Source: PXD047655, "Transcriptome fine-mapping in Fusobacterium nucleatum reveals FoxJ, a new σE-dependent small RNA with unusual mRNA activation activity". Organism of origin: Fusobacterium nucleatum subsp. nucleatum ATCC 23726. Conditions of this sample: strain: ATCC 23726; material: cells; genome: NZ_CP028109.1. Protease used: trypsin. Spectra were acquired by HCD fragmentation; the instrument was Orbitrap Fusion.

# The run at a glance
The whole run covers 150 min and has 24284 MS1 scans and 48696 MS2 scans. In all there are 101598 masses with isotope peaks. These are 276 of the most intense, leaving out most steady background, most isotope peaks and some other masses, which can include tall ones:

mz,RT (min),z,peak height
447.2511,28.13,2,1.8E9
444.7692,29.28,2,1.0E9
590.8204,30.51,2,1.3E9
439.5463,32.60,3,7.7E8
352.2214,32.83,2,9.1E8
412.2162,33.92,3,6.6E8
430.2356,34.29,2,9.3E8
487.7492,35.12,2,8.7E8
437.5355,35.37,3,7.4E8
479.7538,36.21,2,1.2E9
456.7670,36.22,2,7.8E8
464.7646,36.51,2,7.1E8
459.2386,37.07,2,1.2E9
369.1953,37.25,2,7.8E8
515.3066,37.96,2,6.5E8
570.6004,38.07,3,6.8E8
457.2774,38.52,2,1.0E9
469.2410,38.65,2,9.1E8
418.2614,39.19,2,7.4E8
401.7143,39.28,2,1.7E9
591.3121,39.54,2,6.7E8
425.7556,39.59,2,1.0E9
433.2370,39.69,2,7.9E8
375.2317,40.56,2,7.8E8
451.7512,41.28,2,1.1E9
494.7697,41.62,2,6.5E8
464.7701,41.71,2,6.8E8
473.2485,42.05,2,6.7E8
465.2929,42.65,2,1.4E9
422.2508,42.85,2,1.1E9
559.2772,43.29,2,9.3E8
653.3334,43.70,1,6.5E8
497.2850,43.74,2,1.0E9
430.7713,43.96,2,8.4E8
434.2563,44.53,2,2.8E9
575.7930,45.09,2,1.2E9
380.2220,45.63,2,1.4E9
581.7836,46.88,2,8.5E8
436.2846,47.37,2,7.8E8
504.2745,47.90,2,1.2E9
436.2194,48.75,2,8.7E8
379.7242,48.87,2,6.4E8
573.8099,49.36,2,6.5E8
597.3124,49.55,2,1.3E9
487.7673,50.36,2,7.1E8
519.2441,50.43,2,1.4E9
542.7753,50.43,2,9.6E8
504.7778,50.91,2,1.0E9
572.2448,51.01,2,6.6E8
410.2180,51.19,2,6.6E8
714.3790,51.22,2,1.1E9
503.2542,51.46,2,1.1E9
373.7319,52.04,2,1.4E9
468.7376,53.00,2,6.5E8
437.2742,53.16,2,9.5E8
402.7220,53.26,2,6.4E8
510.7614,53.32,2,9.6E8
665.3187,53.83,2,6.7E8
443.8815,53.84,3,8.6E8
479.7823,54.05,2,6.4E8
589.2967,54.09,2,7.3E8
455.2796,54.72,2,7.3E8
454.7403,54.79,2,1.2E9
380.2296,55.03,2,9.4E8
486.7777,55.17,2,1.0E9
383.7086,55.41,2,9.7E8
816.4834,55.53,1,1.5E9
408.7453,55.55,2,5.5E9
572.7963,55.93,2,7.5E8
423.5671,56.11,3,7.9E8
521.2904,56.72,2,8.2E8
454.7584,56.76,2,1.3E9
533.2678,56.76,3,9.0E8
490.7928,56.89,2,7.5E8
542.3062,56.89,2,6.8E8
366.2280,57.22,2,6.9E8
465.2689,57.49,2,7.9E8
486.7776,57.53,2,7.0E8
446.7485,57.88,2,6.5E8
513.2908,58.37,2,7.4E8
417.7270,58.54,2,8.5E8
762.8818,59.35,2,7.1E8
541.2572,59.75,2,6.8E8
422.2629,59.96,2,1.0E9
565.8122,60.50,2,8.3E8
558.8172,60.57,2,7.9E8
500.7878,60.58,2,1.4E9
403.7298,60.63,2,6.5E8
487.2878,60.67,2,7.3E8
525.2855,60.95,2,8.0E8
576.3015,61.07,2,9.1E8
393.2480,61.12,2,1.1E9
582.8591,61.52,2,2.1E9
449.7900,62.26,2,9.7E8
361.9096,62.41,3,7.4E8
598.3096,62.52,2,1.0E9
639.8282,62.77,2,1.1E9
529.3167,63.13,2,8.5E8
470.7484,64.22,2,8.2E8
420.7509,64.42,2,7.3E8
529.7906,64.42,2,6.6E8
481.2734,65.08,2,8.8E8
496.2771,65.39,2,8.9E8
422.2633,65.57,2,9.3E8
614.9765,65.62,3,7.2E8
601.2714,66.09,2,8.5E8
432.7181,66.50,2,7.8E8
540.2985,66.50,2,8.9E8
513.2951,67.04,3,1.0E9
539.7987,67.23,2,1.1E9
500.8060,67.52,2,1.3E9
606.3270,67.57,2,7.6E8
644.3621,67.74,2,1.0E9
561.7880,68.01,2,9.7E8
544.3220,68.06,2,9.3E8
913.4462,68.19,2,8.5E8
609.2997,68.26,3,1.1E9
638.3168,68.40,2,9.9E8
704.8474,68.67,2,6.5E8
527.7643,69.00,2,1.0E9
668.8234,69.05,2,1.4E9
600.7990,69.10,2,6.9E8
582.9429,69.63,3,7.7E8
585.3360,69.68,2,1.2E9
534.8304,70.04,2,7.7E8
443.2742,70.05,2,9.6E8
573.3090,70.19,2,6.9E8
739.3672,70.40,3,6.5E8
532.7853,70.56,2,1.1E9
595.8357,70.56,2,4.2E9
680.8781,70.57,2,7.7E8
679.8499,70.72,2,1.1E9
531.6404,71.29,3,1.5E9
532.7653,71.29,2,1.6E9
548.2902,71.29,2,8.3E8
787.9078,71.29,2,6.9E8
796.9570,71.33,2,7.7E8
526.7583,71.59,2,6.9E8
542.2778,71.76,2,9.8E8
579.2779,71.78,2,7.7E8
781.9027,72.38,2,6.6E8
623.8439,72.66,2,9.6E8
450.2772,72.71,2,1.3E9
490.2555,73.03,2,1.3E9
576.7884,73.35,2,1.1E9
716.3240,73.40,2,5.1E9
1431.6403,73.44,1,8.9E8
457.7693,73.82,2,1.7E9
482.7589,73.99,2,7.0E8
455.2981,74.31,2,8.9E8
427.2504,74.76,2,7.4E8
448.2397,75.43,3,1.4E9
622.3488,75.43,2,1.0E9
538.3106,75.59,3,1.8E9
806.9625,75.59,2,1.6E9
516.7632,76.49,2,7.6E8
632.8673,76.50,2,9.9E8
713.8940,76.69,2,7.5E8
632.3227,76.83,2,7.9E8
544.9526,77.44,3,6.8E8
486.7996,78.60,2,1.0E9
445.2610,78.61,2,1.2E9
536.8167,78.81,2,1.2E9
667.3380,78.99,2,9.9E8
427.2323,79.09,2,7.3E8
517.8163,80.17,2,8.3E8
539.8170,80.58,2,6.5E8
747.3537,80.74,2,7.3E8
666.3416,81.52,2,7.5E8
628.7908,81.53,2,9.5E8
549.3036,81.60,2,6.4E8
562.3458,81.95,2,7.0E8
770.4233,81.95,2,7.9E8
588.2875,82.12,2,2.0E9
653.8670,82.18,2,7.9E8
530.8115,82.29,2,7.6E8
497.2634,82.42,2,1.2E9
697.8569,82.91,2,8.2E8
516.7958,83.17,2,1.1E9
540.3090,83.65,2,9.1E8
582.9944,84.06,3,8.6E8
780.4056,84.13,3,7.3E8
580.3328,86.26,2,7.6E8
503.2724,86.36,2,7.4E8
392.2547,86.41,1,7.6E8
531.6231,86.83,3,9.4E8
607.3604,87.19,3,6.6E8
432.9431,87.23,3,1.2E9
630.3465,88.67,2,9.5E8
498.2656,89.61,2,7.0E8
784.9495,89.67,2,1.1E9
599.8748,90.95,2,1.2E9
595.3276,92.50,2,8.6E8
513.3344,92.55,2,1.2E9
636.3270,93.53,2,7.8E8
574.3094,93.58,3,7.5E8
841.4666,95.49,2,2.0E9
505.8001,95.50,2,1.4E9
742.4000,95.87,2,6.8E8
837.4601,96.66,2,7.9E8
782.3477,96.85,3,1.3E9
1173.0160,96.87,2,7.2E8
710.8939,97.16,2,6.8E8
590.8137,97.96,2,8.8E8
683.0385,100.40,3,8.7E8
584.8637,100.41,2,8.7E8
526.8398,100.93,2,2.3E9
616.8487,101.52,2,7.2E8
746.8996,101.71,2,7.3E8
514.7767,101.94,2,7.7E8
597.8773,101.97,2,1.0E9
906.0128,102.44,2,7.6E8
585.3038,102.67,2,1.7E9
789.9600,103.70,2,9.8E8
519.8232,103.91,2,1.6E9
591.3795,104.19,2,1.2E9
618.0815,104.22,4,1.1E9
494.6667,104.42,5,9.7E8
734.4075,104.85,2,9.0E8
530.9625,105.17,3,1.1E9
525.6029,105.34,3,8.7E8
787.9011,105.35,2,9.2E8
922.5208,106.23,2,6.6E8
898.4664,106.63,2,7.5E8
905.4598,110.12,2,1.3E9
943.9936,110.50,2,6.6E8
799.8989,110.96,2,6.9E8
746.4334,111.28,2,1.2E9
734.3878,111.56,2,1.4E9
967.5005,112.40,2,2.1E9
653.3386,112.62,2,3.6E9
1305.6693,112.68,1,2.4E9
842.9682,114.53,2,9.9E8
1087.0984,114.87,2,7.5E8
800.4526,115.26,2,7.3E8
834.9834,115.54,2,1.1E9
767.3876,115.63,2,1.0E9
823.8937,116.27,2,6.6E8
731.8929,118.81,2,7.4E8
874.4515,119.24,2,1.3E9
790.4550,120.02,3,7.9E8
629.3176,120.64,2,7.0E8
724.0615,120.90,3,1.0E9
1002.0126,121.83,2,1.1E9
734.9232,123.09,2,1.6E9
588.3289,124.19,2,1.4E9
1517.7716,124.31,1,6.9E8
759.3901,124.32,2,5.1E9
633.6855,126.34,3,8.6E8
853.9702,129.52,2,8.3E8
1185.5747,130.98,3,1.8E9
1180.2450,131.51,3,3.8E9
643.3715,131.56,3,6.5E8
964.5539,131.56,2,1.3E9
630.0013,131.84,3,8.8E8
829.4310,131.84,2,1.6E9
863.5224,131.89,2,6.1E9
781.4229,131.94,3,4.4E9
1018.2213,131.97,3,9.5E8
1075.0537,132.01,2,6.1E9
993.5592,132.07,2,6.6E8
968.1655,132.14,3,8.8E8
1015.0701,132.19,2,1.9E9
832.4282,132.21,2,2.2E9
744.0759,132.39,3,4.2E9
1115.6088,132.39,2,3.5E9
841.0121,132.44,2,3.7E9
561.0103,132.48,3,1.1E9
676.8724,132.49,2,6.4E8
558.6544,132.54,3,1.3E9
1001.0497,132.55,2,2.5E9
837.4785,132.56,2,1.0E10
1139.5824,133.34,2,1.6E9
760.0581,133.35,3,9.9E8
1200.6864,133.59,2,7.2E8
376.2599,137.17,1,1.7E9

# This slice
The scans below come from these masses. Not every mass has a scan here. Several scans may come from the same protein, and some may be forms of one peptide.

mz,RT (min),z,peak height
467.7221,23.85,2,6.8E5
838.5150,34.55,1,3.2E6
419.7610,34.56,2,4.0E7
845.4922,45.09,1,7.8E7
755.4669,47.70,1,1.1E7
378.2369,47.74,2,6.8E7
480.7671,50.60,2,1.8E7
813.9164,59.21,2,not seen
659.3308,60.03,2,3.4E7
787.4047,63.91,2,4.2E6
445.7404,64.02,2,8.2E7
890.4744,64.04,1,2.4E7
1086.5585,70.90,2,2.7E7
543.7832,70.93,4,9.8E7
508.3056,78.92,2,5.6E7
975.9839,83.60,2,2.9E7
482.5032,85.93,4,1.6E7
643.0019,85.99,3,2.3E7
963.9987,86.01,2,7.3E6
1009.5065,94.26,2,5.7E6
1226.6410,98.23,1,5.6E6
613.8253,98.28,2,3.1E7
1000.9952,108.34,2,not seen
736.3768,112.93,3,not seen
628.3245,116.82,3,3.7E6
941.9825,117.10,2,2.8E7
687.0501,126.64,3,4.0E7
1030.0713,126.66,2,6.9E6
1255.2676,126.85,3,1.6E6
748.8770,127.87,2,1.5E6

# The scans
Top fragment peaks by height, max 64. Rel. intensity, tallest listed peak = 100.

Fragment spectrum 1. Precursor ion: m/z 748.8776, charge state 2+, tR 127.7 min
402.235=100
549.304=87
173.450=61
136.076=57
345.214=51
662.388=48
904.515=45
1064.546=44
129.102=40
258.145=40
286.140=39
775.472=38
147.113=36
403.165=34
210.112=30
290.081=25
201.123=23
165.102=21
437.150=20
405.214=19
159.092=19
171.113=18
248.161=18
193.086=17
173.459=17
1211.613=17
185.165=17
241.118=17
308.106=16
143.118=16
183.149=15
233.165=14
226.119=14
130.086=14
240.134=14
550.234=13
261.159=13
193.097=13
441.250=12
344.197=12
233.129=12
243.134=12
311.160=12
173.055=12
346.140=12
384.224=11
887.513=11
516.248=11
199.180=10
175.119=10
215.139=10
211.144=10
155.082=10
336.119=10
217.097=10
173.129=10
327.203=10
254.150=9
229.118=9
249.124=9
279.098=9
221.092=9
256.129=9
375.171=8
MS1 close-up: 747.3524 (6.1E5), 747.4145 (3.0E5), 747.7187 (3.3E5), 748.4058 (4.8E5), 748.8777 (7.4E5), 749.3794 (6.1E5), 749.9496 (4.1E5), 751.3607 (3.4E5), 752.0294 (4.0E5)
Rank 1: DGLFC[Carbamidomethyl]EIIFGPTK 0.99
Annotated peaks: y4 at 402.235, y5 at 549.304, y3 at 345.214, y6 at 662.388, y8 at 904.515, y9 at 1064.546, y1-H2O at 129.102, a3 at 258.145, b3 at 286.140, y7 at 775.472, y1 at 147.113, internal C[Carbamidomethyl]EI at 403.165, internal C[Carbamidomethyl]E at 290.081, internal FC[Carbamidomethyl]E at 437.150, internal GL at 171.113, y2 at 248.161, y10 at 1211.613, internal FC[Carbamidomethyl] at 308.106, internal GL-CO at 143.118, internal LF-CO at 233.165, y1-NH3 at 130.086, internal LFC[Carbamidomethyl]E at 550.234, internal LF at 261.159, internal EI at 243.134, b2 at 173.055, y4-H2O at 384.224, internal C[Carbamidomethyl]EII at 516.248, internal EI-CO at 215.139, internal GP at 155.082, y3-H2O at 327.203, internal GPT at 256.129

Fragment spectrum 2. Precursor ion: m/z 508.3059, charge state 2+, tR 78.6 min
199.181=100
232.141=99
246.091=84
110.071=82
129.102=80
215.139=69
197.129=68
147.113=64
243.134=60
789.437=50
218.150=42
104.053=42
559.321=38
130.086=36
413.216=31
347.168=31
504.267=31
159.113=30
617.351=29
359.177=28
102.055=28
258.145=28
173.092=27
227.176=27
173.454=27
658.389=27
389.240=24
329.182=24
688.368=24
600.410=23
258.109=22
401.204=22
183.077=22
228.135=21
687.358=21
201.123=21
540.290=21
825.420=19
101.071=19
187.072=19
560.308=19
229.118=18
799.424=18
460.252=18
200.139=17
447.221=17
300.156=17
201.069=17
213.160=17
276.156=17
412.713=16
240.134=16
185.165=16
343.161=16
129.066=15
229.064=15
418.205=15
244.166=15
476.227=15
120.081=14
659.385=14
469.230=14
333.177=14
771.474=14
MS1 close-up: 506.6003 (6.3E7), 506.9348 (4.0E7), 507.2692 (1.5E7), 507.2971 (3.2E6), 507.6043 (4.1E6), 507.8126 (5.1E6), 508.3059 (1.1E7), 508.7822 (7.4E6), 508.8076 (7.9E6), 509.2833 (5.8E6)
Rank 1: LLTAIDLEK 0.99
Annotated peaks: a2 at 199.181, y1-H2O at 129.102, y1 at 147.113, y7 at 789.437, y1-NH3 at 130.086, y4 at 504.267, y5 at 617.351, Imm-E at 102.055, y2-H2O at 258.145, b2 at 227.176, y3 at 389.240, internal TAID at 401.204, internal AID at 300.156, y2 at 276.156

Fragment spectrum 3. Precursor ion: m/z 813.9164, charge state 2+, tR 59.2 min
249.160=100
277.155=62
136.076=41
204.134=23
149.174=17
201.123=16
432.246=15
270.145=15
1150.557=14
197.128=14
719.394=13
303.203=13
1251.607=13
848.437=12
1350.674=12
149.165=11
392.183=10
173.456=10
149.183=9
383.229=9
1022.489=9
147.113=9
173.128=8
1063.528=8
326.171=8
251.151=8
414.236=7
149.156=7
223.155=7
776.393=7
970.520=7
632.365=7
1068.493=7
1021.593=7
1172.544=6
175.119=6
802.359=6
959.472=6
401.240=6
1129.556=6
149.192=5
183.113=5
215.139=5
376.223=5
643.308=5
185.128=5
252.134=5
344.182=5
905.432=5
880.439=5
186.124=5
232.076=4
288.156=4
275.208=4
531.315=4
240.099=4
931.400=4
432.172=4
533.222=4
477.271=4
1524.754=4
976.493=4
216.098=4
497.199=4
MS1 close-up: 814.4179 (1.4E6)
Rank 1: YIVTSSQESTVEVGK 0.99
Annotated peaks: a2 at 249.160, b2 at 277.155, Imm-Y at 136.076, y2 at 204.134, internal VT at 201.123, y4 at 432.246, internal VTS-H2O at 270.145, y11 at 1150.557, y7 at 719.394, y3 at 303.203, y12 at 1251.607, y8 at 848.437, y13 at 1350.674, y1 at 147.113, internal VT-CO at 173.128, y10 at 1063.528, y4-H2O at 414.236, y6 at 632.365, y9-NH3 at 959.472, internal IVTS at 401.240, internal VT-H2O at 183.113, b3 at 376.223, y2-H2O at 186.124, internal VTS at 288.156, y5 at 531.315, internal SSQE at 432.172, b4 at 477.271, y9 at 976.493, internal SQ at 216.098

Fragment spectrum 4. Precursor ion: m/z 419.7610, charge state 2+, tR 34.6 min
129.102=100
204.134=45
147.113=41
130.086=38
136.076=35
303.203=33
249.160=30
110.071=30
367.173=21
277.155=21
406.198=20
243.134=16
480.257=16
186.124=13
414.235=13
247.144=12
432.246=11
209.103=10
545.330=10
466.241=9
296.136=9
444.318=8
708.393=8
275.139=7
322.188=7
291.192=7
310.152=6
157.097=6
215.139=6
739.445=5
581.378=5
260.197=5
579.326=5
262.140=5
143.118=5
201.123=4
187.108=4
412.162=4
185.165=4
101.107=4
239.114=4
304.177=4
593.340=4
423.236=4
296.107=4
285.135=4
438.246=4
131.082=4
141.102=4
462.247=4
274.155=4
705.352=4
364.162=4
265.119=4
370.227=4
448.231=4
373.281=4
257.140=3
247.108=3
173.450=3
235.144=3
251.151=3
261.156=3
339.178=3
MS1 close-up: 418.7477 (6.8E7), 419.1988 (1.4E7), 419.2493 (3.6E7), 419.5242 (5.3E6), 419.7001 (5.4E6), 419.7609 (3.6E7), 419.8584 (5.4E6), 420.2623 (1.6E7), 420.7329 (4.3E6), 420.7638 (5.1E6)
Rank 1: VGTHALIK 0.99
Annotated peaks: a2 at 129.102, y1 at 147.113, y1-NH3 at 130.086, Imm-H at 110.071, internal GTHA at 367.173, b5 at 466.241, internal GTH at 296.136, y4 at 444.318, internal HAL at 322.188, y5 2+ at 291.192, internal THA at 310.152, b2 at 157.097, y7 at 739.445, y5 at 581.378, y2 at 260.197, b6 at 579.326, Imm-K at 101.107, internal THAL at 423.236, a5 at 438.246, y7 2+ at 370.227, b5-H2O at 448.231, y3 at 373.281
Probably mixed in: KYIEVGK, 2+, precursor 418.75. Ions: y2 at 204.134, y3 at 303.203, y4 at 432.246, y5 at 545.330, y6 at 708.393

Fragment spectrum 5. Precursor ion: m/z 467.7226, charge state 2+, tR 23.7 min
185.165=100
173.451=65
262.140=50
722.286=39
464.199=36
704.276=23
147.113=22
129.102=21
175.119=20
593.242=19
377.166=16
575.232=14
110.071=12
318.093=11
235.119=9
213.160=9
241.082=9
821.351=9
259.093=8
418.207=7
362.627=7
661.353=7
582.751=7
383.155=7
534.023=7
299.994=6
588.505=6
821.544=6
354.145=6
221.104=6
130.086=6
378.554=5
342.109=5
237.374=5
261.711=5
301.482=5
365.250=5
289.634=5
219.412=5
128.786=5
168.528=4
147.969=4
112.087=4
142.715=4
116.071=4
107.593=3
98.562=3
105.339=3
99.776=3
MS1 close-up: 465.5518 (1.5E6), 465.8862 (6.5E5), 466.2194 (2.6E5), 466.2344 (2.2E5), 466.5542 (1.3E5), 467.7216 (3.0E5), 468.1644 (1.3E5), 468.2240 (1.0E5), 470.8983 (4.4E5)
Rank 1: LVEESDDK 0.99
Annotated peaks: a2 at 185.165, y2 at 262.140, y6 at 722.286, y4 at 464.199, y6-H2O at 704.276, y1 at 147.113, y1-H2O at 129.102, y5 at 593.242, y3 at 377.166, y5-H2O at 575.232, internal SDD at 318.093, b2 at 213.160, internal EE-H2O at 241.082, y7 at 821.351, internal EE at 259.093, y1-NH3 at 130.086

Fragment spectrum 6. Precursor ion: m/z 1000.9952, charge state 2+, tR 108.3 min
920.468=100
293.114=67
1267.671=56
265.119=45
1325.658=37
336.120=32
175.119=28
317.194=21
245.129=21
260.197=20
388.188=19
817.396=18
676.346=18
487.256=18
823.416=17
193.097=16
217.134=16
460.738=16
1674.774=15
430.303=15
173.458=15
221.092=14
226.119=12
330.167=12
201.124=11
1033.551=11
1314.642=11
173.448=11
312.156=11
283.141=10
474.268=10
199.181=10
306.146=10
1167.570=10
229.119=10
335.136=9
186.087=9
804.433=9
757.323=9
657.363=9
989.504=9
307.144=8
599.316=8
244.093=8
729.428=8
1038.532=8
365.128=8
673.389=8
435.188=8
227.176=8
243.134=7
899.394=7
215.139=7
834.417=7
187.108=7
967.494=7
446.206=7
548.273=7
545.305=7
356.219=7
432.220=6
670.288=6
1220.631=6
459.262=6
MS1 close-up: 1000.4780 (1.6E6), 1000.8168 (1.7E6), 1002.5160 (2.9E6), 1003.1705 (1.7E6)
Rank 1: [Gln->pyro-Glu]-QLYGNKFEAYMGADGILK 0.90
Annotated peaks: y2 at 260.197, b3 at 388.188, b7-NH3 at 817.396, y4 at 430.303, y12 at 1314.642, y11 at 1167.570, y8 at 804.433, y10 at 1038.532, y7 at 673.389, b7 at 834.417, y9 at 967.494

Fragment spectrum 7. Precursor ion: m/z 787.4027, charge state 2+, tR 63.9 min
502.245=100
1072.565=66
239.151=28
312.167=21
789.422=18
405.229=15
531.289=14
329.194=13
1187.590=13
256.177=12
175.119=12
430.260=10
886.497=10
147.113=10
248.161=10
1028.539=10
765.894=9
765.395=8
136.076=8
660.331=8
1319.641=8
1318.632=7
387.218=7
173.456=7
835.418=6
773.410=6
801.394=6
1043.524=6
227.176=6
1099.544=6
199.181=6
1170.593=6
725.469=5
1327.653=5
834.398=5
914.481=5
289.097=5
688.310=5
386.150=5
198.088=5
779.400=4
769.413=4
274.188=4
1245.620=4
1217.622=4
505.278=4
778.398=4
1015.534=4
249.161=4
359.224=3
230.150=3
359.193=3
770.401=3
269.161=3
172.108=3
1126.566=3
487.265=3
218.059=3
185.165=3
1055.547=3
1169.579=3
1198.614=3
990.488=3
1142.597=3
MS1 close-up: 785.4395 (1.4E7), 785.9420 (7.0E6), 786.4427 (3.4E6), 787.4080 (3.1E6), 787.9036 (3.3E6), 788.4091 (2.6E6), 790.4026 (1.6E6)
Rank 1: VRMN[Deamidated]GELIETTPGR 0.99
Annotated peaks: b4 at 502.245, y10 at 1072.565, b2-NH3 at 239.151, y3-NH3 at 312.167, y5 at 531.289, y3 at 329.194, y11 at 1187.590, b2 at 256.177, y1 at 175.119, y8 at 886.497, y6 at 660.331, y12 isotope at 1319.641, y12 at 1318.632, b3 at 387.218, y7 at 773.410, b7 at 801.394, b9 at 1043.524, internal LI at 227.176, internal LI-CO at 199.181, b8 at 914.481, b6 at 688.310, b11 at 1245.620, a11 at 1217.622, precursor-H2O 2+ at 778.398, y9 at 1015.534, a3 at 359.224, b10-H2O at 1126.566, y10-NH3 at 1055.547, y11-H2O at 1169.579

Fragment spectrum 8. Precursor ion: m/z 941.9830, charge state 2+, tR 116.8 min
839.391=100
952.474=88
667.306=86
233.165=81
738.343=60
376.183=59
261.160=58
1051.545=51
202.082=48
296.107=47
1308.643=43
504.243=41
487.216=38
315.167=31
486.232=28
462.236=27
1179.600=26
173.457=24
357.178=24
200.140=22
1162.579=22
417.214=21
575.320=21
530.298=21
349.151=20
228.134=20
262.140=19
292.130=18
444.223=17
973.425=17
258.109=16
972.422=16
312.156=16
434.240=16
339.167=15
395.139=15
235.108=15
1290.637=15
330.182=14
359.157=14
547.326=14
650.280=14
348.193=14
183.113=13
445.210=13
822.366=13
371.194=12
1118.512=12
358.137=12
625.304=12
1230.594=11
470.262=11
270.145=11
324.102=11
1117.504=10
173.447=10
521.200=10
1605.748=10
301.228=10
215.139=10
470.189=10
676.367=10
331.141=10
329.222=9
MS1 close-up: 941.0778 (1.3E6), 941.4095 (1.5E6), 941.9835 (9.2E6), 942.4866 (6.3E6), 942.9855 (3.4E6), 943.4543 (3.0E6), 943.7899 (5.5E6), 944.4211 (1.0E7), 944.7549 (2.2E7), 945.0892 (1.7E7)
Rank 1: LFSNIEQVITAYQNDK 0.50 or IFSNIEQVITAYQNDK 0.50
Mass alone cannot separate the I and L versions.
Annotated peaks under the best match: y7 at 839.391, y8 at 952.474, y5 at 667.306, a2 at 233.165, y6 at 738.343, y3 at 376.183, b2 at 261.160, y9 at 1051.545, internal SN at 202.082, y11 at 1308.643, y4 at 504.243, y4-NH3 at 487.216, internal SNI at 315.167, y4-H2O at 486.232, b4 at 462.236, y10 at 1179.600, internal NIE at 357.178, internal NI-CO at 200.140, y10-NH3 at 1162.579, b5 at 575.320, internal FSN at 349.151, internal NI at 228.134, y2 at 262.140, internal YQ at 292.130, b4-H2O at 444.223, internal EQ at 258.109, a4 at 434.240, internal NIE-H2O at 339.167, internal FS at 235.108, y11-H2O at 1290.637, b3-H2O at 330.182, y3-NH3 at 359.157, a5 at 547.326, y5-NH3 at 650.280, b3 at 348.193, b4-NH3 at 445.210, y7-NH3 at 822.366, internal IEQ at 371.194, internal QND at 358.137, internal IEQV at 470.262, internal YQND at 521.200, internal IT at 215.139, internal FSN-H2O at 331.141

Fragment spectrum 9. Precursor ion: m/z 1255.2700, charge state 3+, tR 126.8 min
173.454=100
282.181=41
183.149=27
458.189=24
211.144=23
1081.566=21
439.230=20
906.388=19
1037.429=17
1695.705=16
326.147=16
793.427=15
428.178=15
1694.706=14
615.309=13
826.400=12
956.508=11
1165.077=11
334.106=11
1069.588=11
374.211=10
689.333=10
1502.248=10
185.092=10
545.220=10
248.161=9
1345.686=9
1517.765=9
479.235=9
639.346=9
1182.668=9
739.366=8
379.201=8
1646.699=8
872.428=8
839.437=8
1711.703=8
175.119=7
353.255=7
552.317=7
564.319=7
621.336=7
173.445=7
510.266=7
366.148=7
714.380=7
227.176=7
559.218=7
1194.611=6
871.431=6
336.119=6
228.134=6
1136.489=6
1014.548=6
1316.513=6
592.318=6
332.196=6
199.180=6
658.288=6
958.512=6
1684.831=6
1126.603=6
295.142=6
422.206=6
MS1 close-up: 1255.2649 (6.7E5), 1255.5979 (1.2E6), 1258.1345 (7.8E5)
Rank 1: LLM[Oxidation]FAPNNIISPSSGEPIAVPSQDMVMGC[Carbamidomethyl]FYMTK isolated at M+2 0.70 or LLM[Oxidation]FAPNN[Deamidated]IISPSSGEPIAVPSQDMVMGC[Carbamidomethyl]FYMTK isolated at M+1 0.10 or LLM[Oxidation]FAPN[Deamidated]NIISPSSGEPIAVPSQDMVMGC[Carbamidomethyl]FYMTK isolated at M+1 0.10
The extra dalton could be deamidation or an isotope peak.
Annotated peaks under the best match: y7 at 906.388, y8 at 1037.429, y14 isotope at 1695.705, y14 at 1694.706, b3 at 374.211, y5 at 689.333, y2 at 248.161, y3 at 379.201, a5 at 564.319, b2 at 227.176, y9 at 1136.489, b5 at 592.318, a2 at 199.180, b10-NH3 at 1126.603

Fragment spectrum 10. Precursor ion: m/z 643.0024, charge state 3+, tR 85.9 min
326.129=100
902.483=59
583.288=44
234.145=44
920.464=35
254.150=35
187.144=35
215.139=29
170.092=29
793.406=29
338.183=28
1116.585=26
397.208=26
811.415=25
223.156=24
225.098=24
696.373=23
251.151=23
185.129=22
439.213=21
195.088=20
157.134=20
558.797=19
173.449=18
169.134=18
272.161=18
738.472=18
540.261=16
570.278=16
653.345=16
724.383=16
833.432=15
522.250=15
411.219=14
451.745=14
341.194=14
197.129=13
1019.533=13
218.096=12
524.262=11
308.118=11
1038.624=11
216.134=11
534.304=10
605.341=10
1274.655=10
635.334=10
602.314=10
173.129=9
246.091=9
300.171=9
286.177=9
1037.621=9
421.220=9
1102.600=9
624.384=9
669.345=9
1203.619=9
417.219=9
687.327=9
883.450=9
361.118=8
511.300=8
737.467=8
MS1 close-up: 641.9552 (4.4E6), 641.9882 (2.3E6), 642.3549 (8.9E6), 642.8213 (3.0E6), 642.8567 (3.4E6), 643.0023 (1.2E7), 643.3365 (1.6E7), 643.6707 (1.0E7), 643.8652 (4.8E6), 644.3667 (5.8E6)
Rank 1: MGHITLASPVSHIWYSK 0.99
Annotated peaks: b3 at 326.129, y4 at 583.288, y2 at 234.145, y7 at 920.464, internal LAS-H2O at 254.150, internal IT-CO at 187.144, internal IT at 215.139, b8-H2O at 793.406, internal SHI at 338.183, y9 at 1116.585, y3 at 397.208, b8 at 811.415, internal HI-CO at 223.156, internal SH at 225.098, y5 at 696.373, internal HI at 251.151, internal LA at 185.129, b4 at 439.213, internal GH at 195.088, internal LA-CO at 157.134, y9 2+ at 558.797, internal PV-CO at 169.134, internal LAS at 272.161, b5 at 540.261, b6 at 653.345, b7 at 724.383, y6 at 833.432, b5-H2O at 522.250, a4 at 411.219, internal PV at 197.129, y8 at 1019.533, internal SHIW at 524.262, b3-H2O at 308.118, y2-H2O at 216.134, internal PVSHI at 534.304, y11 at 1274.655, b6-H2O at 635.334, y10 2+ at 602.314, internal IW at 300.171, internal TLA at 286.177, internal PVSH at 421.220, y10 at 1203.619, y6 2+ at 417.219

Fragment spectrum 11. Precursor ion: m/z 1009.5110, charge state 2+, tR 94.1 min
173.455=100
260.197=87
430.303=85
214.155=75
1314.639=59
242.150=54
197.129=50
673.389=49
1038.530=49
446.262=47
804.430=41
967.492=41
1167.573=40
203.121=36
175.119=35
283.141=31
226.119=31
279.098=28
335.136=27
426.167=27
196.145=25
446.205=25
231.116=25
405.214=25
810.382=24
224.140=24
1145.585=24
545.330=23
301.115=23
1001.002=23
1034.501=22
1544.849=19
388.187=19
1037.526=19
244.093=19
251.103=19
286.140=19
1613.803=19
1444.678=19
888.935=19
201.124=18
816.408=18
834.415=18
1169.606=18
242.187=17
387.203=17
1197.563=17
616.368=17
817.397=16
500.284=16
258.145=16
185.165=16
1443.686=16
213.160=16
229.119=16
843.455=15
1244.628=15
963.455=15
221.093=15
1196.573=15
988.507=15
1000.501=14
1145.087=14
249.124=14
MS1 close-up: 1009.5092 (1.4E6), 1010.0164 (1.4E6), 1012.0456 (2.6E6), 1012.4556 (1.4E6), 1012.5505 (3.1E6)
Relative to scan 6, the neutral mass is about 17.03 Da heavier. Recurring here: scan 6's y2, y4, y7, y8, y9, y10, y11 and y12. Shifted by that mass: that scan's b3 to 405.214.
Rank 1: QLYGNKFEAYMGADGILK 0.99
Annotated peaks: y2 at 260.197, y4 at 430.303, a2 at 214.155, y12 at 1314.639, b2 at 242.150, y7 at 673.389, y10 at 1038.530, y8 at 804.430, y9 at 967.492, y11 at 1167.573, internal YGN at 335.136, b3 at 405.214, b2-H2O at 224.140, y5 at 545.330, internal GADG at 301.115, precursor-NH3 2+ at 1001.002, b9-NH3 at 1034.501, b3-NH3 at 388.187, internal GAD at 244.093, internal DGI at 286.140, y15 at 1613.803, y16 2+ at 888.935, b7-NH3 at 834.415, y2-H2O at 242.187, b3-H2O at 387.203, b10-NH3 at 1197.563, y6 at 616.368, b8-NH3 at 963.455, internal YG at 221.093, b10-H2O at 1196.573, precursor-H2O 2+ at 1000.501

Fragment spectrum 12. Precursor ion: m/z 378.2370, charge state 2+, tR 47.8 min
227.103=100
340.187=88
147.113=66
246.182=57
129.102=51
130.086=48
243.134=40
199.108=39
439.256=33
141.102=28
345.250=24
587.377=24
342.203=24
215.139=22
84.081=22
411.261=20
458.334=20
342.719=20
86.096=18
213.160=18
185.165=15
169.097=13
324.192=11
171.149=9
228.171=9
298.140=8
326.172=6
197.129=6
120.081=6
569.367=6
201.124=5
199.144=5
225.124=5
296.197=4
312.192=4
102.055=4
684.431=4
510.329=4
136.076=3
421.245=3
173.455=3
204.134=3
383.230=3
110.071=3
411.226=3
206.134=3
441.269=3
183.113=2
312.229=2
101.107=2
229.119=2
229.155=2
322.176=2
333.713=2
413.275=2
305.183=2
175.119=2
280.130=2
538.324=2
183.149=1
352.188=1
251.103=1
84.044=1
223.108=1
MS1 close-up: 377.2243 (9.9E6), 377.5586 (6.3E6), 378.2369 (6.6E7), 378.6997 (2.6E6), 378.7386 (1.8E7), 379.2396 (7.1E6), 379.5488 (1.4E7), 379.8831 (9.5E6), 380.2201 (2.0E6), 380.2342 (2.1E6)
Rank 1: APEIVVK 0.99
Annotated peaks: internal PEI at 340.187, y1 at 147.113, y2 at 246.182, y1-H2O at 129.102, y1-NH3 at 130.086, internal PEIV at 439.256, a2 at 141.102, y3 at 345.250, y5 at 587.377, internal EIV at 342.203, Imm-K-NH3 at 84.081, y4 at 458.334, y6 2+ at 342.719, Imm-L/I at 86.096, b2 at 169.097, internal EIV-H2O at 324.192, y2-H2O at 228.171, b3 at 298.140, y5-H2O at 569.367, Imm-E at 102.055, y6 at 684.431, a4 at 383.230, b4 at 411.226, internal EIVV at 441.269, internal IVV at 312.229, Imm-K at 101.107, y2-NH3 at 229.155, internal PEI-H2O at 322.176, y6-H2O 2+ at 333.713, b3-H2O at 280.130, internal PEIVV at 538.324, Imm-E-H2O at 84.044

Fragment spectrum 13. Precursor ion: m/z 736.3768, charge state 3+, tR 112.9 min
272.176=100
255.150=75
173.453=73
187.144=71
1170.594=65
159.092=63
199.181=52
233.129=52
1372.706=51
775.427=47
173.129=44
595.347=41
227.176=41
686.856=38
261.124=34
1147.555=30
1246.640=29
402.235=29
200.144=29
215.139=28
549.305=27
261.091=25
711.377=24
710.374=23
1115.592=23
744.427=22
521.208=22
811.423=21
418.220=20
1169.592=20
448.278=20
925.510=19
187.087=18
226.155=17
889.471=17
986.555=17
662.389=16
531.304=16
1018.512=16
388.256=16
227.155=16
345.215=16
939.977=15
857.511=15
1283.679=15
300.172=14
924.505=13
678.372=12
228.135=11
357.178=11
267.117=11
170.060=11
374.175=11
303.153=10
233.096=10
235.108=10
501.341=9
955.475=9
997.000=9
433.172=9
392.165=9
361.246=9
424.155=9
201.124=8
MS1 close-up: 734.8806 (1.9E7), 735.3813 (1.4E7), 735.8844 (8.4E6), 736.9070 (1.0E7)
Against scan 1, the neutral mass is about 710.37 Da heavier. Recurring here: that scan's y3, y4, y5 and y6.
Rank 1: TLNPERDGLFC[Carbamidomethyl]EIIFGPTK 0.90
Annotated peaks: a2 at 187.144, y4 at 402.235, b2 at 215.139, y5 at 549.305, b6 at 711.377, y6 at 662.389, y3 at 345.215, y16 2+ at 939.977, y17 2+ at 997.000
Probably mixed in: SLPYMELPKEENPFLGWR, 3+, precursor 736.04. Ions: b2 at 201.124, y3 at 418.220, y4 at 531.304, y5 at 678.372, y6 at 775.427, y7 at 889.471, y8 at 1018.512, y9 at 1147.555, y11 at 1372.706

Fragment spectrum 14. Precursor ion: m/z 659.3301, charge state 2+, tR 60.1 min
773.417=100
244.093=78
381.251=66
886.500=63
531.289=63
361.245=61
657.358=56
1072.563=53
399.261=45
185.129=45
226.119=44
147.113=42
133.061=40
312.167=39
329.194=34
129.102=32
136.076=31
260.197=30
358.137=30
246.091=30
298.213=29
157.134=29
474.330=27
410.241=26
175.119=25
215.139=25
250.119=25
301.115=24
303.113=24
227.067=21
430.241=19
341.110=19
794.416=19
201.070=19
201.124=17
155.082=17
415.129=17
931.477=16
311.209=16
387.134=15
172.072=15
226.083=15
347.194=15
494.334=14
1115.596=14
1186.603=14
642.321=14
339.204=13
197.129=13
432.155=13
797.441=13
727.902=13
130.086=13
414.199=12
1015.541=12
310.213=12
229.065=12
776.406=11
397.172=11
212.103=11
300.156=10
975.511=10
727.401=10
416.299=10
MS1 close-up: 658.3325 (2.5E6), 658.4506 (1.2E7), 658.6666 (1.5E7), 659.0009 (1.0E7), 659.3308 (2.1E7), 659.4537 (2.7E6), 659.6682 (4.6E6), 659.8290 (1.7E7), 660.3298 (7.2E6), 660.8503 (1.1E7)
Relative to scan 7, this peptide measures about 256.15 Da lighter. Recurring here: that scan's y1, y3, y5, y7, y8, y9 and y10. Moved by the same mass: that scan's b6 to 432.155 (b4 here).
Rank 1: MNGELIETTPGR 0.99
Annotated peaks: y7 at 773.417, y8 at 886.500, y5 at 531.289, y10 at 1072.563, y3-NH3 at 312.167, y3 at 329.194, b2 at 246.091, y1 at 175.119, internal NGE at 301.115, b3 at 303.113, y4 at 430.241, b4-NH3 at 415.129, y11 at 1186.603, y6-H2O at 642.321, b4 at 432.155, internal NGEL at 414.199, y9 at 1015.541, b2-NH3 at 229.065, internal GEL at 300.156
Probably mixed in: DQNYPGAIAIHHPNVAEK, 3+, precursor 658.67. Ions: y1 at 147.113, b2 at 244.093, y3 at 347.194, b3 at 358.137, y6 at 657.358, y7 at 794.416, y8 at 931.477, y10 at 1115.596

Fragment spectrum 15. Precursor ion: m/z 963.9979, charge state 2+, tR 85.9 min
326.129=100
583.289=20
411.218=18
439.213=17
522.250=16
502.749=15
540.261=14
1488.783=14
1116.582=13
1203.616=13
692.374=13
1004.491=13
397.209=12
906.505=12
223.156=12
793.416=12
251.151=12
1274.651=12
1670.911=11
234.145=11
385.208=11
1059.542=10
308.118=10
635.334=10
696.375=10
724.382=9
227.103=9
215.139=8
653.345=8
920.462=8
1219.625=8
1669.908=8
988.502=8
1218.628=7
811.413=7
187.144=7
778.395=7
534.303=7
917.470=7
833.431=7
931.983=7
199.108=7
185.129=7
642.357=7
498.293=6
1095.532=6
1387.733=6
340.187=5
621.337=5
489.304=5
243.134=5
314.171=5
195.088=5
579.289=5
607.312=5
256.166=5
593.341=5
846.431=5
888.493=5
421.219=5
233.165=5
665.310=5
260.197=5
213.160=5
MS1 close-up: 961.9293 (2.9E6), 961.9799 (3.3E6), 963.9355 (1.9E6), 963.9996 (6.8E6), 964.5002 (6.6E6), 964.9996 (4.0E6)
Same neutral mass as scan 10, in a different charge state and at about the same time. The peaks in common include that scan's y3, y4, y5, y6, y7, y9, y10 and y11.
Rank 1: MGHITLASPVSHIWYSK 0.99
Annotated peaks: b3 at 326.129, y4 at 583.289, a4 at 411.218, b4 at 439.213, b5-H2O at 522.250, b5 at 540.261, y13 at 1488.783, y9 at 1116.582, y10 at 1203.616, y3 at 397.209, internal HI-CO at 223.156, internal HI at 251.151, y11 at 1274.651, y2 at 234.145, b3-H2O at 308.118, b6-H2O at 635.334, y5 at 696.375, b7 at 724.382, internal IT at 215.139, b6 at 653.345, y7 at 920.462, b8 at 811.413, internal IT-CO at 187.144, internal PVSHI at 534.303, y6 at 833.431, internal LA at 185.129, y12 at 1387.733, internal GH at 195.088, b12-H2O 2+ at 607.312, internal PVSH at 421.219

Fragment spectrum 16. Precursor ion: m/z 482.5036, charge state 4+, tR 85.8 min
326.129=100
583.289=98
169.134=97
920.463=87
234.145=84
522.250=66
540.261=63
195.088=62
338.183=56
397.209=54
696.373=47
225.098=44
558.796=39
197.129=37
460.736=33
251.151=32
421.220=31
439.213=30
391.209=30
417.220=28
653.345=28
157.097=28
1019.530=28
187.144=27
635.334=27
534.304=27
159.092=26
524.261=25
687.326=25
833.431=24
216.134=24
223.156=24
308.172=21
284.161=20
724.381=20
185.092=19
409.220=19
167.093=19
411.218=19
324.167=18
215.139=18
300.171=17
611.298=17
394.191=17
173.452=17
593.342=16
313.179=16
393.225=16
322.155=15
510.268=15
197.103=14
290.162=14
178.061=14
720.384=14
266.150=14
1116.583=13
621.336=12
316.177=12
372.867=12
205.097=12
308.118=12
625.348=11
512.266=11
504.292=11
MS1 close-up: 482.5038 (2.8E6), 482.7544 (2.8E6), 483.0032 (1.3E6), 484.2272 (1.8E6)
The same neutral mass as scan 10, at another charge and at about the same time. The peaks in common include scan 10's y4, y5, y6, y6 2+, y7, y8, y9 and y9 2+.
Rank 1: MGHITLASPVSHIWYSK 0.99
Annotated peaks: b3 at 326.129, y4 at 583.289, internal PV-CO at 169.134, y7 at 920.463, y2 at 234.145, b5-H2O at 522.250, b5 at 540.261, internal GH at 195.088, internal SHI at 338.183, y3 at 397.209, y5 at 696.373, internal SH at 225.098, y9 2+ at 558.796, internal PV at 197.129, y7 2+ at 460.736, internal HI at 251.151, internal PVSH at 421.220, b4 at 439.213, y6 2+ at 417.220, b6 at 653.345, internal SP-CO at 157.097, y8 at 1019.530, internal IT-CO at 187.144, b6-H2O at 635.334, internal PVSHI at 534.304, Imm-W at 159.092, internal SHIW at 524.261, y6 at 833.431, y2-H2O at 216.134, internal HI-CO at 223.156, internal GHI at 308.172, internal SPV at 284.161, b7 at 724.381, internal SP at 185.092, internal GHIT at 409.220, internal GH-CO at 167.093, b12 3+ at 411.218, internal VSH at 324.167, internal IT at 215.139, internal IW at 300.171, y8 2+ at 510.268, internal SH-CO at 197.103, internal PVSHIW at 720.384, internal SPV-H2O at 266.150, y9 at 1116.583, y9 3+ at 372.867, b3-H2O at 308.118, a6 at 625.348, a5 at 512.266

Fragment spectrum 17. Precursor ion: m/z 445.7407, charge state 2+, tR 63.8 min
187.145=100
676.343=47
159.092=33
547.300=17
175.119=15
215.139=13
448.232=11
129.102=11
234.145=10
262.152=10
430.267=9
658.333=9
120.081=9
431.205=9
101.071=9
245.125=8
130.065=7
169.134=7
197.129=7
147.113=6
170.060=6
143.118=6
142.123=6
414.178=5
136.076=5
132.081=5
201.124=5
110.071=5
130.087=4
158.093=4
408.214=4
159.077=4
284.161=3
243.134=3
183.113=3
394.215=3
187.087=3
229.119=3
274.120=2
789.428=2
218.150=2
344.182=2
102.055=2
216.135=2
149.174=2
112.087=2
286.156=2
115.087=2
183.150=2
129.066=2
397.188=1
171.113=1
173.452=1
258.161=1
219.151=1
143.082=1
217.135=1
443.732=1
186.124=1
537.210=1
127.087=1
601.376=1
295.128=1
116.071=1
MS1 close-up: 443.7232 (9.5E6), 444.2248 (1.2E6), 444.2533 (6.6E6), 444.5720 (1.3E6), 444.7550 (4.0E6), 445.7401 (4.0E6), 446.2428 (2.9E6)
Rank 1: TIEVWSR 0.99
Annotated peaks: a2 at 187.145, y5 at 676.343, Imm-W at 159.092, y4 at 547.300, y1 at 175.119, b2 at 215.139, y3 at 448.232, y2 at 262.152, y5-H2O at 658.333, y3-NH3 at 431.205, y2-NH3 at 245.125, b2-H2O at 197.129, internal EV-CO at 201.124, y1-NH3 at 158.093, internal IE at 243.134, internal EV at 229.119, internal WS at 274.120, y6 at 789.428, b3 at 344.182, Imm-E at 102.055, Imm-R-NH3 at 112.087, internal VW at 286.156, internal VW-CO at 258.161

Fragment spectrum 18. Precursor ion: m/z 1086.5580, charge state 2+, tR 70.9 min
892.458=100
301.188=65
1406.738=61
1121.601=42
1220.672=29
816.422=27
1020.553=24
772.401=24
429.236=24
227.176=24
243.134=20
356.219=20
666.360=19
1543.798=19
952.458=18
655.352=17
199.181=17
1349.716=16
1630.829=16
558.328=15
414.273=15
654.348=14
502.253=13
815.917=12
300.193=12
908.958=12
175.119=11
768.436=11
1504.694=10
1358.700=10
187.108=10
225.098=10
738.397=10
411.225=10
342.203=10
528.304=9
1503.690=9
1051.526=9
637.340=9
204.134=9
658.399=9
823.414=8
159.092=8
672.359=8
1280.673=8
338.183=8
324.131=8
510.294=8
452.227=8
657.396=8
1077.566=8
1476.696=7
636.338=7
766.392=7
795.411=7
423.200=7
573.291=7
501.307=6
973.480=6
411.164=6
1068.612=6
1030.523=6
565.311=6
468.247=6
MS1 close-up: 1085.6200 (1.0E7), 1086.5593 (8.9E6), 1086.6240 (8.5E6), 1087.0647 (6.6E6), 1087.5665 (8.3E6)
Rank 1: ILEWSHGEVTKPETINYR 0.99
Annotated peaks: y7 at 892.458, y12 at 1406.738, y9 at 1121.601, y10 at 1220.672, y8 at 1020.553, y13 2+ at 772.401, b2 at 227.176, internal LE at 243.134, b3 at 356.219, y5 at 666.360, y13 at 1543.798, b8 at 952.458, a2 at 199.181, y11 at 1349.716, y14 at 1630.829, y14 2+ at 815.917, y15 2+ at 908.958, y1 at 175.119, internal SH at 225.098, a6 at 738.397, b9 at 1051.526, b7 at 823.414, Imm-W at 159.092, b11 at 1280.673, y2 at 338.183, internal HGE at 324.131, y3 at 452.227, precursor-H2O 2+ at 1077.566, b6 at 766.392, y6 at 795.411, internal HGEV at 423.200, y16 2+ at 973.480, internal SHGE at 411.164, y4 at 565.311

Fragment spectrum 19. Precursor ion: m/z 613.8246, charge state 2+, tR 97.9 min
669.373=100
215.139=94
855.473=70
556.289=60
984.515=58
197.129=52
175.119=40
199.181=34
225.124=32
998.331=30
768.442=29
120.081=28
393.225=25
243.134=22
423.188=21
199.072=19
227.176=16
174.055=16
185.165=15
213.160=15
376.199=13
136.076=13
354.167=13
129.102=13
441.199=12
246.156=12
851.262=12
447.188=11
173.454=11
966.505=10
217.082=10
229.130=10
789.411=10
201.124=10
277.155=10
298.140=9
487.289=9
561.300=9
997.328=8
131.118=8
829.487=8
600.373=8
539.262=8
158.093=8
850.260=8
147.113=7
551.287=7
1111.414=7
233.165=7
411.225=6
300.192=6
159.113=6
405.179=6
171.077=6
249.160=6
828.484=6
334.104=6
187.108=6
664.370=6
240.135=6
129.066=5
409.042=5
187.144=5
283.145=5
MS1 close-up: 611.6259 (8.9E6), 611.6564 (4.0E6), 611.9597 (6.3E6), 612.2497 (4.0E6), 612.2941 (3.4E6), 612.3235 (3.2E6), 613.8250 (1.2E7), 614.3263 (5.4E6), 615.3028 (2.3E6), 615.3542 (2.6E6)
Rank 1: ELESVLYFAR 0.99
Annotated peaks: y5 at 669.373, a2 at 215.139, y7 at 855.473, y4 at 556.289, y8 at 984.515, y1 at 175.119, b2-H2O at 225.124, y6 at 768.442, Imm-F at 120.081, y3 at 393.225, b2 at 243.134, internal ES-H2O at 199.072, internal VL-CO at 185.165, internal VL at 213.160, y3-NH3 at 376.199, Imm-Y at 136.076, b3-H2O at 354.167, b4-H2O at 441.199, y2 at 246.156, y8-H2O at 966.505, internal ES at 217.082, y2-NH3 at 229.130, internal LY at 277.155, y4-NH3 at 539.262, y1-NH3 at 158.093, internal SVL at 300.192, internal SV-CO at 159.113, internal LY-CO at 249.160, internal SV at 187.108

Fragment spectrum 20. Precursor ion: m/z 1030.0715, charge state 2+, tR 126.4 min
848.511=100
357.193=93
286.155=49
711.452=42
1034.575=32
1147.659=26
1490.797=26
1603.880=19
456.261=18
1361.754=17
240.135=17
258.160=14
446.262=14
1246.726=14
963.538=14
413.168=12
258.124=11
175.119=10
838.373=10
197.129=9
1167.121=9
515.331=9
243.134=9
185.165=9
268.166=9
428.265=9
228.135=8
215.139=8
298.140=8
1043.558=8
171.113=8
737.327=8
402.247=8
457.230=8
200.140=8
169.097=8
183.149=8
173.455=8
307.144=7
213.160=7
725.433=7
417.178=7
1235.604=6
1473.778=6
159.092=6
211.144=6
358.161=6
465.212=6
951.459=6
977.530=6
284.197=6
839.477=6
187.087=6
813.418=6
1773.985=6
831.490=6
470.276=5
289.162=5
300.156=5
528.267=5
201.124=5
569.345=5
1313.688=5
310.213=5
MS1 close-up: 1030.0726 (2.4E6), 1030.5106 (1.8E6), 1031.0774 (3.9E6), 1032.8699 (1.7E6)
Rank 1: VWAVIEDVIADHPVLLNR 0.99
Annotated peaks: y7 at 848.511, b3 at 357.193, b2 at 286.155, y6 at 711.452, y9 at 1034.575, y10 at 1147.659, y13 at 1490.797, y14 at 1603.880, b4 at 456.261, y12 at 1361.754, a2 at 258.160, y11 at 1246.726, y8 at 963.538, internal WA at 258.124, y1 at 175.119, internal PV at 197.129, y4 at 515.331, internal IE at 243.134, internal VI-CO at 185.165, a4 at 428.265, internal LN at 228.135, internal IE-CO at 215.139, internal AV at 171.113, y3 at 402.247, internal VIED at 457.230, internal LN-CO at 200.140, internal VI at 213.160, y13-NH3 at 1473.778, Imm-W at 159.092, internal IED at 358.161, internal AVI at 284.197, b7 at 813.418, y16 at 1773.985, y7-NH3 at 831.490, internal WAVI at 470.276, y2 at 289.162, internal IAD at 300.156, b5 at 569.345, internal PVL at 310.213

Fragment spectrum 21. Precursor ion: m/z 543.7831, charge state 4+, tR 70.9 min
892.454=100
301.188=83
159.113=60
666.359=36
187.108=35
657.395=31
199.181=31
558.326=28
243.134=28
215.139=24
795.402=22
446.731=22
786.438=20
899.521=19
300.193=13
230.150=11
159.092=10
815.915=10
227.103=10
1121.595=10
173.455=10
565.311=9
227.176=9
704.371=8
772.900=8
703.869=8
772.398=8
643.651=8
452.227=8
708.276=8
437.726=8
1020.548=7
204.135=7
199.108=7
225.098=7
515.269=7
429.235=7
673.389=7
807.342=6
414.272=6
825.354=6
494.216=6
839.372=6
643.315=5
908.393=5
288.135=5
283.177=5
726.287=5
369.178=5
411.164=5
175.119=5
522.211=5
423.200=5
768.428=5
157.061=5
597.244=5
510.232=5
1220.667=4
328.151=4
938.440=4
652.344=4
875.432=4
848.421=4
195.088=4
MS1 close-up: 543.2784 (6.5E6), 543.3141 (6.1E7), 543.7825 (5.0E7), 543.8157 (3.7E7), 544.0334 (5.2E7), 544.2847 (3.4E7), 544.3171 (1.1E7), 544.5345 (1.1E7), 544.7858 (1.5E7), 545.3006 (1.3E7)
The same neutral mass as scan 18, in a different charge state and at about the same time. Shared peaks include scan 18's y5, y6, y7, y8, y9, y10, y13 2+ and y14 2+.
Rank 1: ILEWSHGEVTKPETINYR 0.99
Annotated peaks: y7 at 892.454, y5 at 666.359, a2 at 199.181, y6 at 795.402, y7 2+ at 446.731, Imm-W at 159.092, y14 2+ at 815.915, y9 at 1121.595, y4 at 565.311, b2 at 227.176, y12 2+ isotope at 704.371, y13 2+ isotope at 772.900, y12 2+ at 703.869, y13 2+ at 772.398, y3 at 452.227, y7-H2O 2+ at 437.726, y8 at 1020.548, y13 3+ at 515.269, internal SHGE at 411.164, y1 at 175.119, internal HGEV at 423.200, y10 at 1220.667, internal PET at 328.151, y7-NH3 at 875.432
Probably mixed in: SVLEVGSLPGK, 2+, precursor 543.31. Ions: b2 at 187.108, y2 at 204.135, b3 at 300.193, y3 at 301.188, y4 at 414.272, b4 at 429.235, y6 at 558.326, y7 at 657.395, y8 at 786.438, y9 at 899.521

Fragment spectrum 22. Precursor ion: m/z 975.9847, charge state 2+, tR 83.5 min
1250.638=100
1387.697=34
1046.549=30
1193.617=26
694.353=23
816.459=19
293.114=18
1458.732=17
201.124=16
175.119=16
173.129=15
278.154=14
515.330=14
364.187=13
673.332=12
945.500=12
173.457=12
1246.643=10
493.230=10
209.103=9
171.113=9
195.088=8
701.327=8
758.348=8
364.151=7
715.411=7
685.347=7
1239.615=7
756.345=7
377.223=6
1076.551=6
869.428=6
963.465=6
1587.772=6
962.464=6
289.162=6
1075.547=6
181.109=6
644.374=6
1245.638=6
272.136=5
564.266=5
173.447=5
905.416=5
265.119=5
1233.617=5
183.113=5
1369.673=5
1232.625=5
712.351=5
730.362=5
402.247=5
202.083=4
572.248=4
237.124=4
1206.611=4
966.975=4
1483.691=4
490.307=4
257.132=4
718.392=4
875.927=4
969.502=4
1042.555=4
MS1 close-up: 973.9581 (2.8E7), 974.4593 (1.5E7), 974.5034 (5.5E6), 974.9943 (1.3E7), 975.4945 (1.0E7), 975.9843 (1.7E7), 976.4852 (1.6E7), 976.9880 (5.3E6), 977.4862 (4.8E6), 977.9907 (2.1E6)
Rank 1: SLYEAHGFTETAELINR 0.99
Annotated peaks: y11 at 1250.638, y12 at 1387.697, y9 at 1046.549, y10 at 1193.617, y12 2+ at 694.353, y7 at 816.459, internal YE at 293.114, y13 at 1458.732, b2 at 201.124, y1 at 175.119, a2 at 173.129, y4 at 515.330, b3 at 364.187, a6 at 673.332, y8 at 945.500, b4 at 493.230, internal AH at 209.103, internal HG at 195.088, b6 at 701.327, b7 at 758.348, internal YEA at 364.151, y6 at 715.411, y12-H2O 2+ at 685.347, y14 at 1587.772, y2 at 289.162, internal AH-CO at 181.109, y5 at 644.374, y2-NH3 at 272.136, b5 at 564.266, b8 at 905.416, internal YE-CO at 265.119, y11-NH3 at 1233.617, b2-H2O at 183.113, y11-H2O at 1232.625, y3 at 402.247, precursor-H2O 2+ at 966.975, y15 2+ at 875.927

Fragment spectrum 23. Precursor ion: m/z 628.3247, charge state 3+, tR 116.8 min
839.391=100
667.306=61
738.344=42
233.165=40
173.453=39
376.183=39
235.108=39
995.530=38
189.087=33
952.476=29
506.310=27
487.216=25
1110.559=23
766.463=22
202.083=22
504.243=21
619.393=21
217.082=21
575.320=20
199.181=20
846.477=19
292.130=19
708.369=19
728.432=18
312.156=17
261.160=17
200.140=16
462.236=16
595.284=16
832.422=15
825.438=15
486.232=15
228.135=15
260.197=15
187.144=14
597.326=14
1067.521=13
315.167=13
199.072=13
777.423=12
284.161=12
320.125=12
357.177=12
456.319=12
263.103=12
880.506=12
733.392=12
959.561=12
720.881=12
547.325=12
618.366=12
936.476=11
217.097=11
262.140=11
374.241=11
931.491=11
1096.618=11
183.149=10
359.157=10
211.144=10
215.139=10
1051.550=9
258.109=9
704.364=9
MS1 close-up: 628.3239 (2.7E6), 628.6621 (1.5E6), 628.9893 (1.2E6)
Rank 1: LFSNIEQVITAYQNDK 0.50 or IFSNIEQVITAYQNDK 0.50
Mass alone cannot separate the I and L versions.
Annotated peaks under the best match: y7 at 839.391, y5 at 667.306, y6 at 738.344, a2 at 233.165, y3 at 376.183, y8 at 952.476, y4-NH3 at 487.216, y4 at 504.243, b5 at 575.320, b2 at 261.160, b4 at 462.236, b7 at 832.422, y4-H2O at 486.232, internal SNI at 315.167, internal NIE at 357.177, a5 at 547.325, y2 at 262.140, b8 at 931.491, y3-NH3 at 359.157, y9 at 1051.550, b6 at 704.364
Probably mixed in: DTIIDQTHLIDMLNIK, 3+, precursor 628.34. Ions: b2 at 217.082, y2 at 260.197, y3 at 374.241, y5 at 618.366, y6 at 733.392, y7 at 846.477, y8 at 959.561, y9 at 1096.618

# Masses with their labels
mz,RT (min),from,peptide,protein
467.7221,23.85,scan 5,LVEESDDK,rpoC
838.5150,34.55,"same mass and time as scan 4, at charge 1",VGTHALIK,rpoC
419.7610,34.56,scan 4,VGTHALIK,rpoC
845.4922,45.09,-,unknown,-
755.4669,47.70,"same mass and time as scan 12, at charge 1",APEIVVK,rpoC
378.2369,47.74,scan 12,APEIVVK,rpoC
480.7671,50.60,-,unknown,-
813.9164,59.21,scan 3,YIVTSSQESTVEVGK,rpoC
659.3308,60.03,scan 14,MNGELIETTPGR,rpoC
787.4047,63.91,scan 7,VRMN[Deamidated]GELIETTPGR,rpoC
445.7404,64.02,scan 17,TIEVWSR,rpoC
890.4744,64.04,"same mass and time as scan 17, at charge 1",TIEVWSR,rpoC
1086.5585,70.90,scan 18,ILEWSHGEVTKPETINYR,rpoC
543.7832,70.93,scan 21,ILEWSHGEVTKPETINYR,rpoC
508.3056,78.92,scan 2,LLTAIDLEK,rpoC
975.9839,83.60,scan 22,SLYEAHGFTETAELINR,rpoC
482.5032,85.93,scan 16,MGHITLASPVSHIWYSK,rpoC
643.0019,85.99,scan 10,MGHITLASPVSHIWYSK,rpoC
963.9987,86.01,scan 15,MGHITLASPVSHIWYSK,rpoC
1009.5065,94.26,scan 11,QLYGNKFEAYMGADGILK,rpoC
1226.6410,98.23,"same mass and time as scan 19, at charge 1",ELESVLYFAR,rpoC
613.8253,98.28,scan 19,ELESVLYFAR,rpoC
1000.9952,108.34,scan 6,[Gln->pyro-Glu]-QLYGNKFEAYMGADGILK,rpoC
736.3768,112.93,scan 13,TLNPERDGLFC[Carbamidomethyl]EIIFGPTK,rpoC
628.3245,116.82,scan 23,LFSNIEQVITAYQNDK (I or L uncertain),rpoC
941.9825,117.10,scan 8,LFSNIEQVITAYQNDK (I or L uncertain),rpoC
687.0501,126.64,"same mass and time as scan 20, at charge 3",VWAVIEDVIADHPVLLNR,rpoC
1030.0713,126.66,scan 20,VWAVIEDVIADHPVLLNR,rpoC
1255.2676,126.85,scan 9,LLM[Oxidation]FAPNNIISPSSGEPIAVPSQDMVMGC[Carbamidomethyl]FYMTK isolated at M+2 (uncertain),rpoC
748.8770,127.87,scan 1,DGLFC[Carbamidomethyl]EIIFGPTK,rpoC

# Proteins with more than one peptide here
- Scans 1, 2, 3, 4, 5, 6, 7, 8, 9, 10, 11, 12, 13, 14, 15, 16, 17, 18, 19, 20, 21, 22 and 23: 18 peptides of DNA-directed RNA polymerase subunit beta' (rpoC, Q8RHI7). These scans cover residues 19-55, 91-107, 123-147, 159-185, 276-282, 389-414, 471-504, 515-552, 581-597 and 656-662 of its 1319 residues.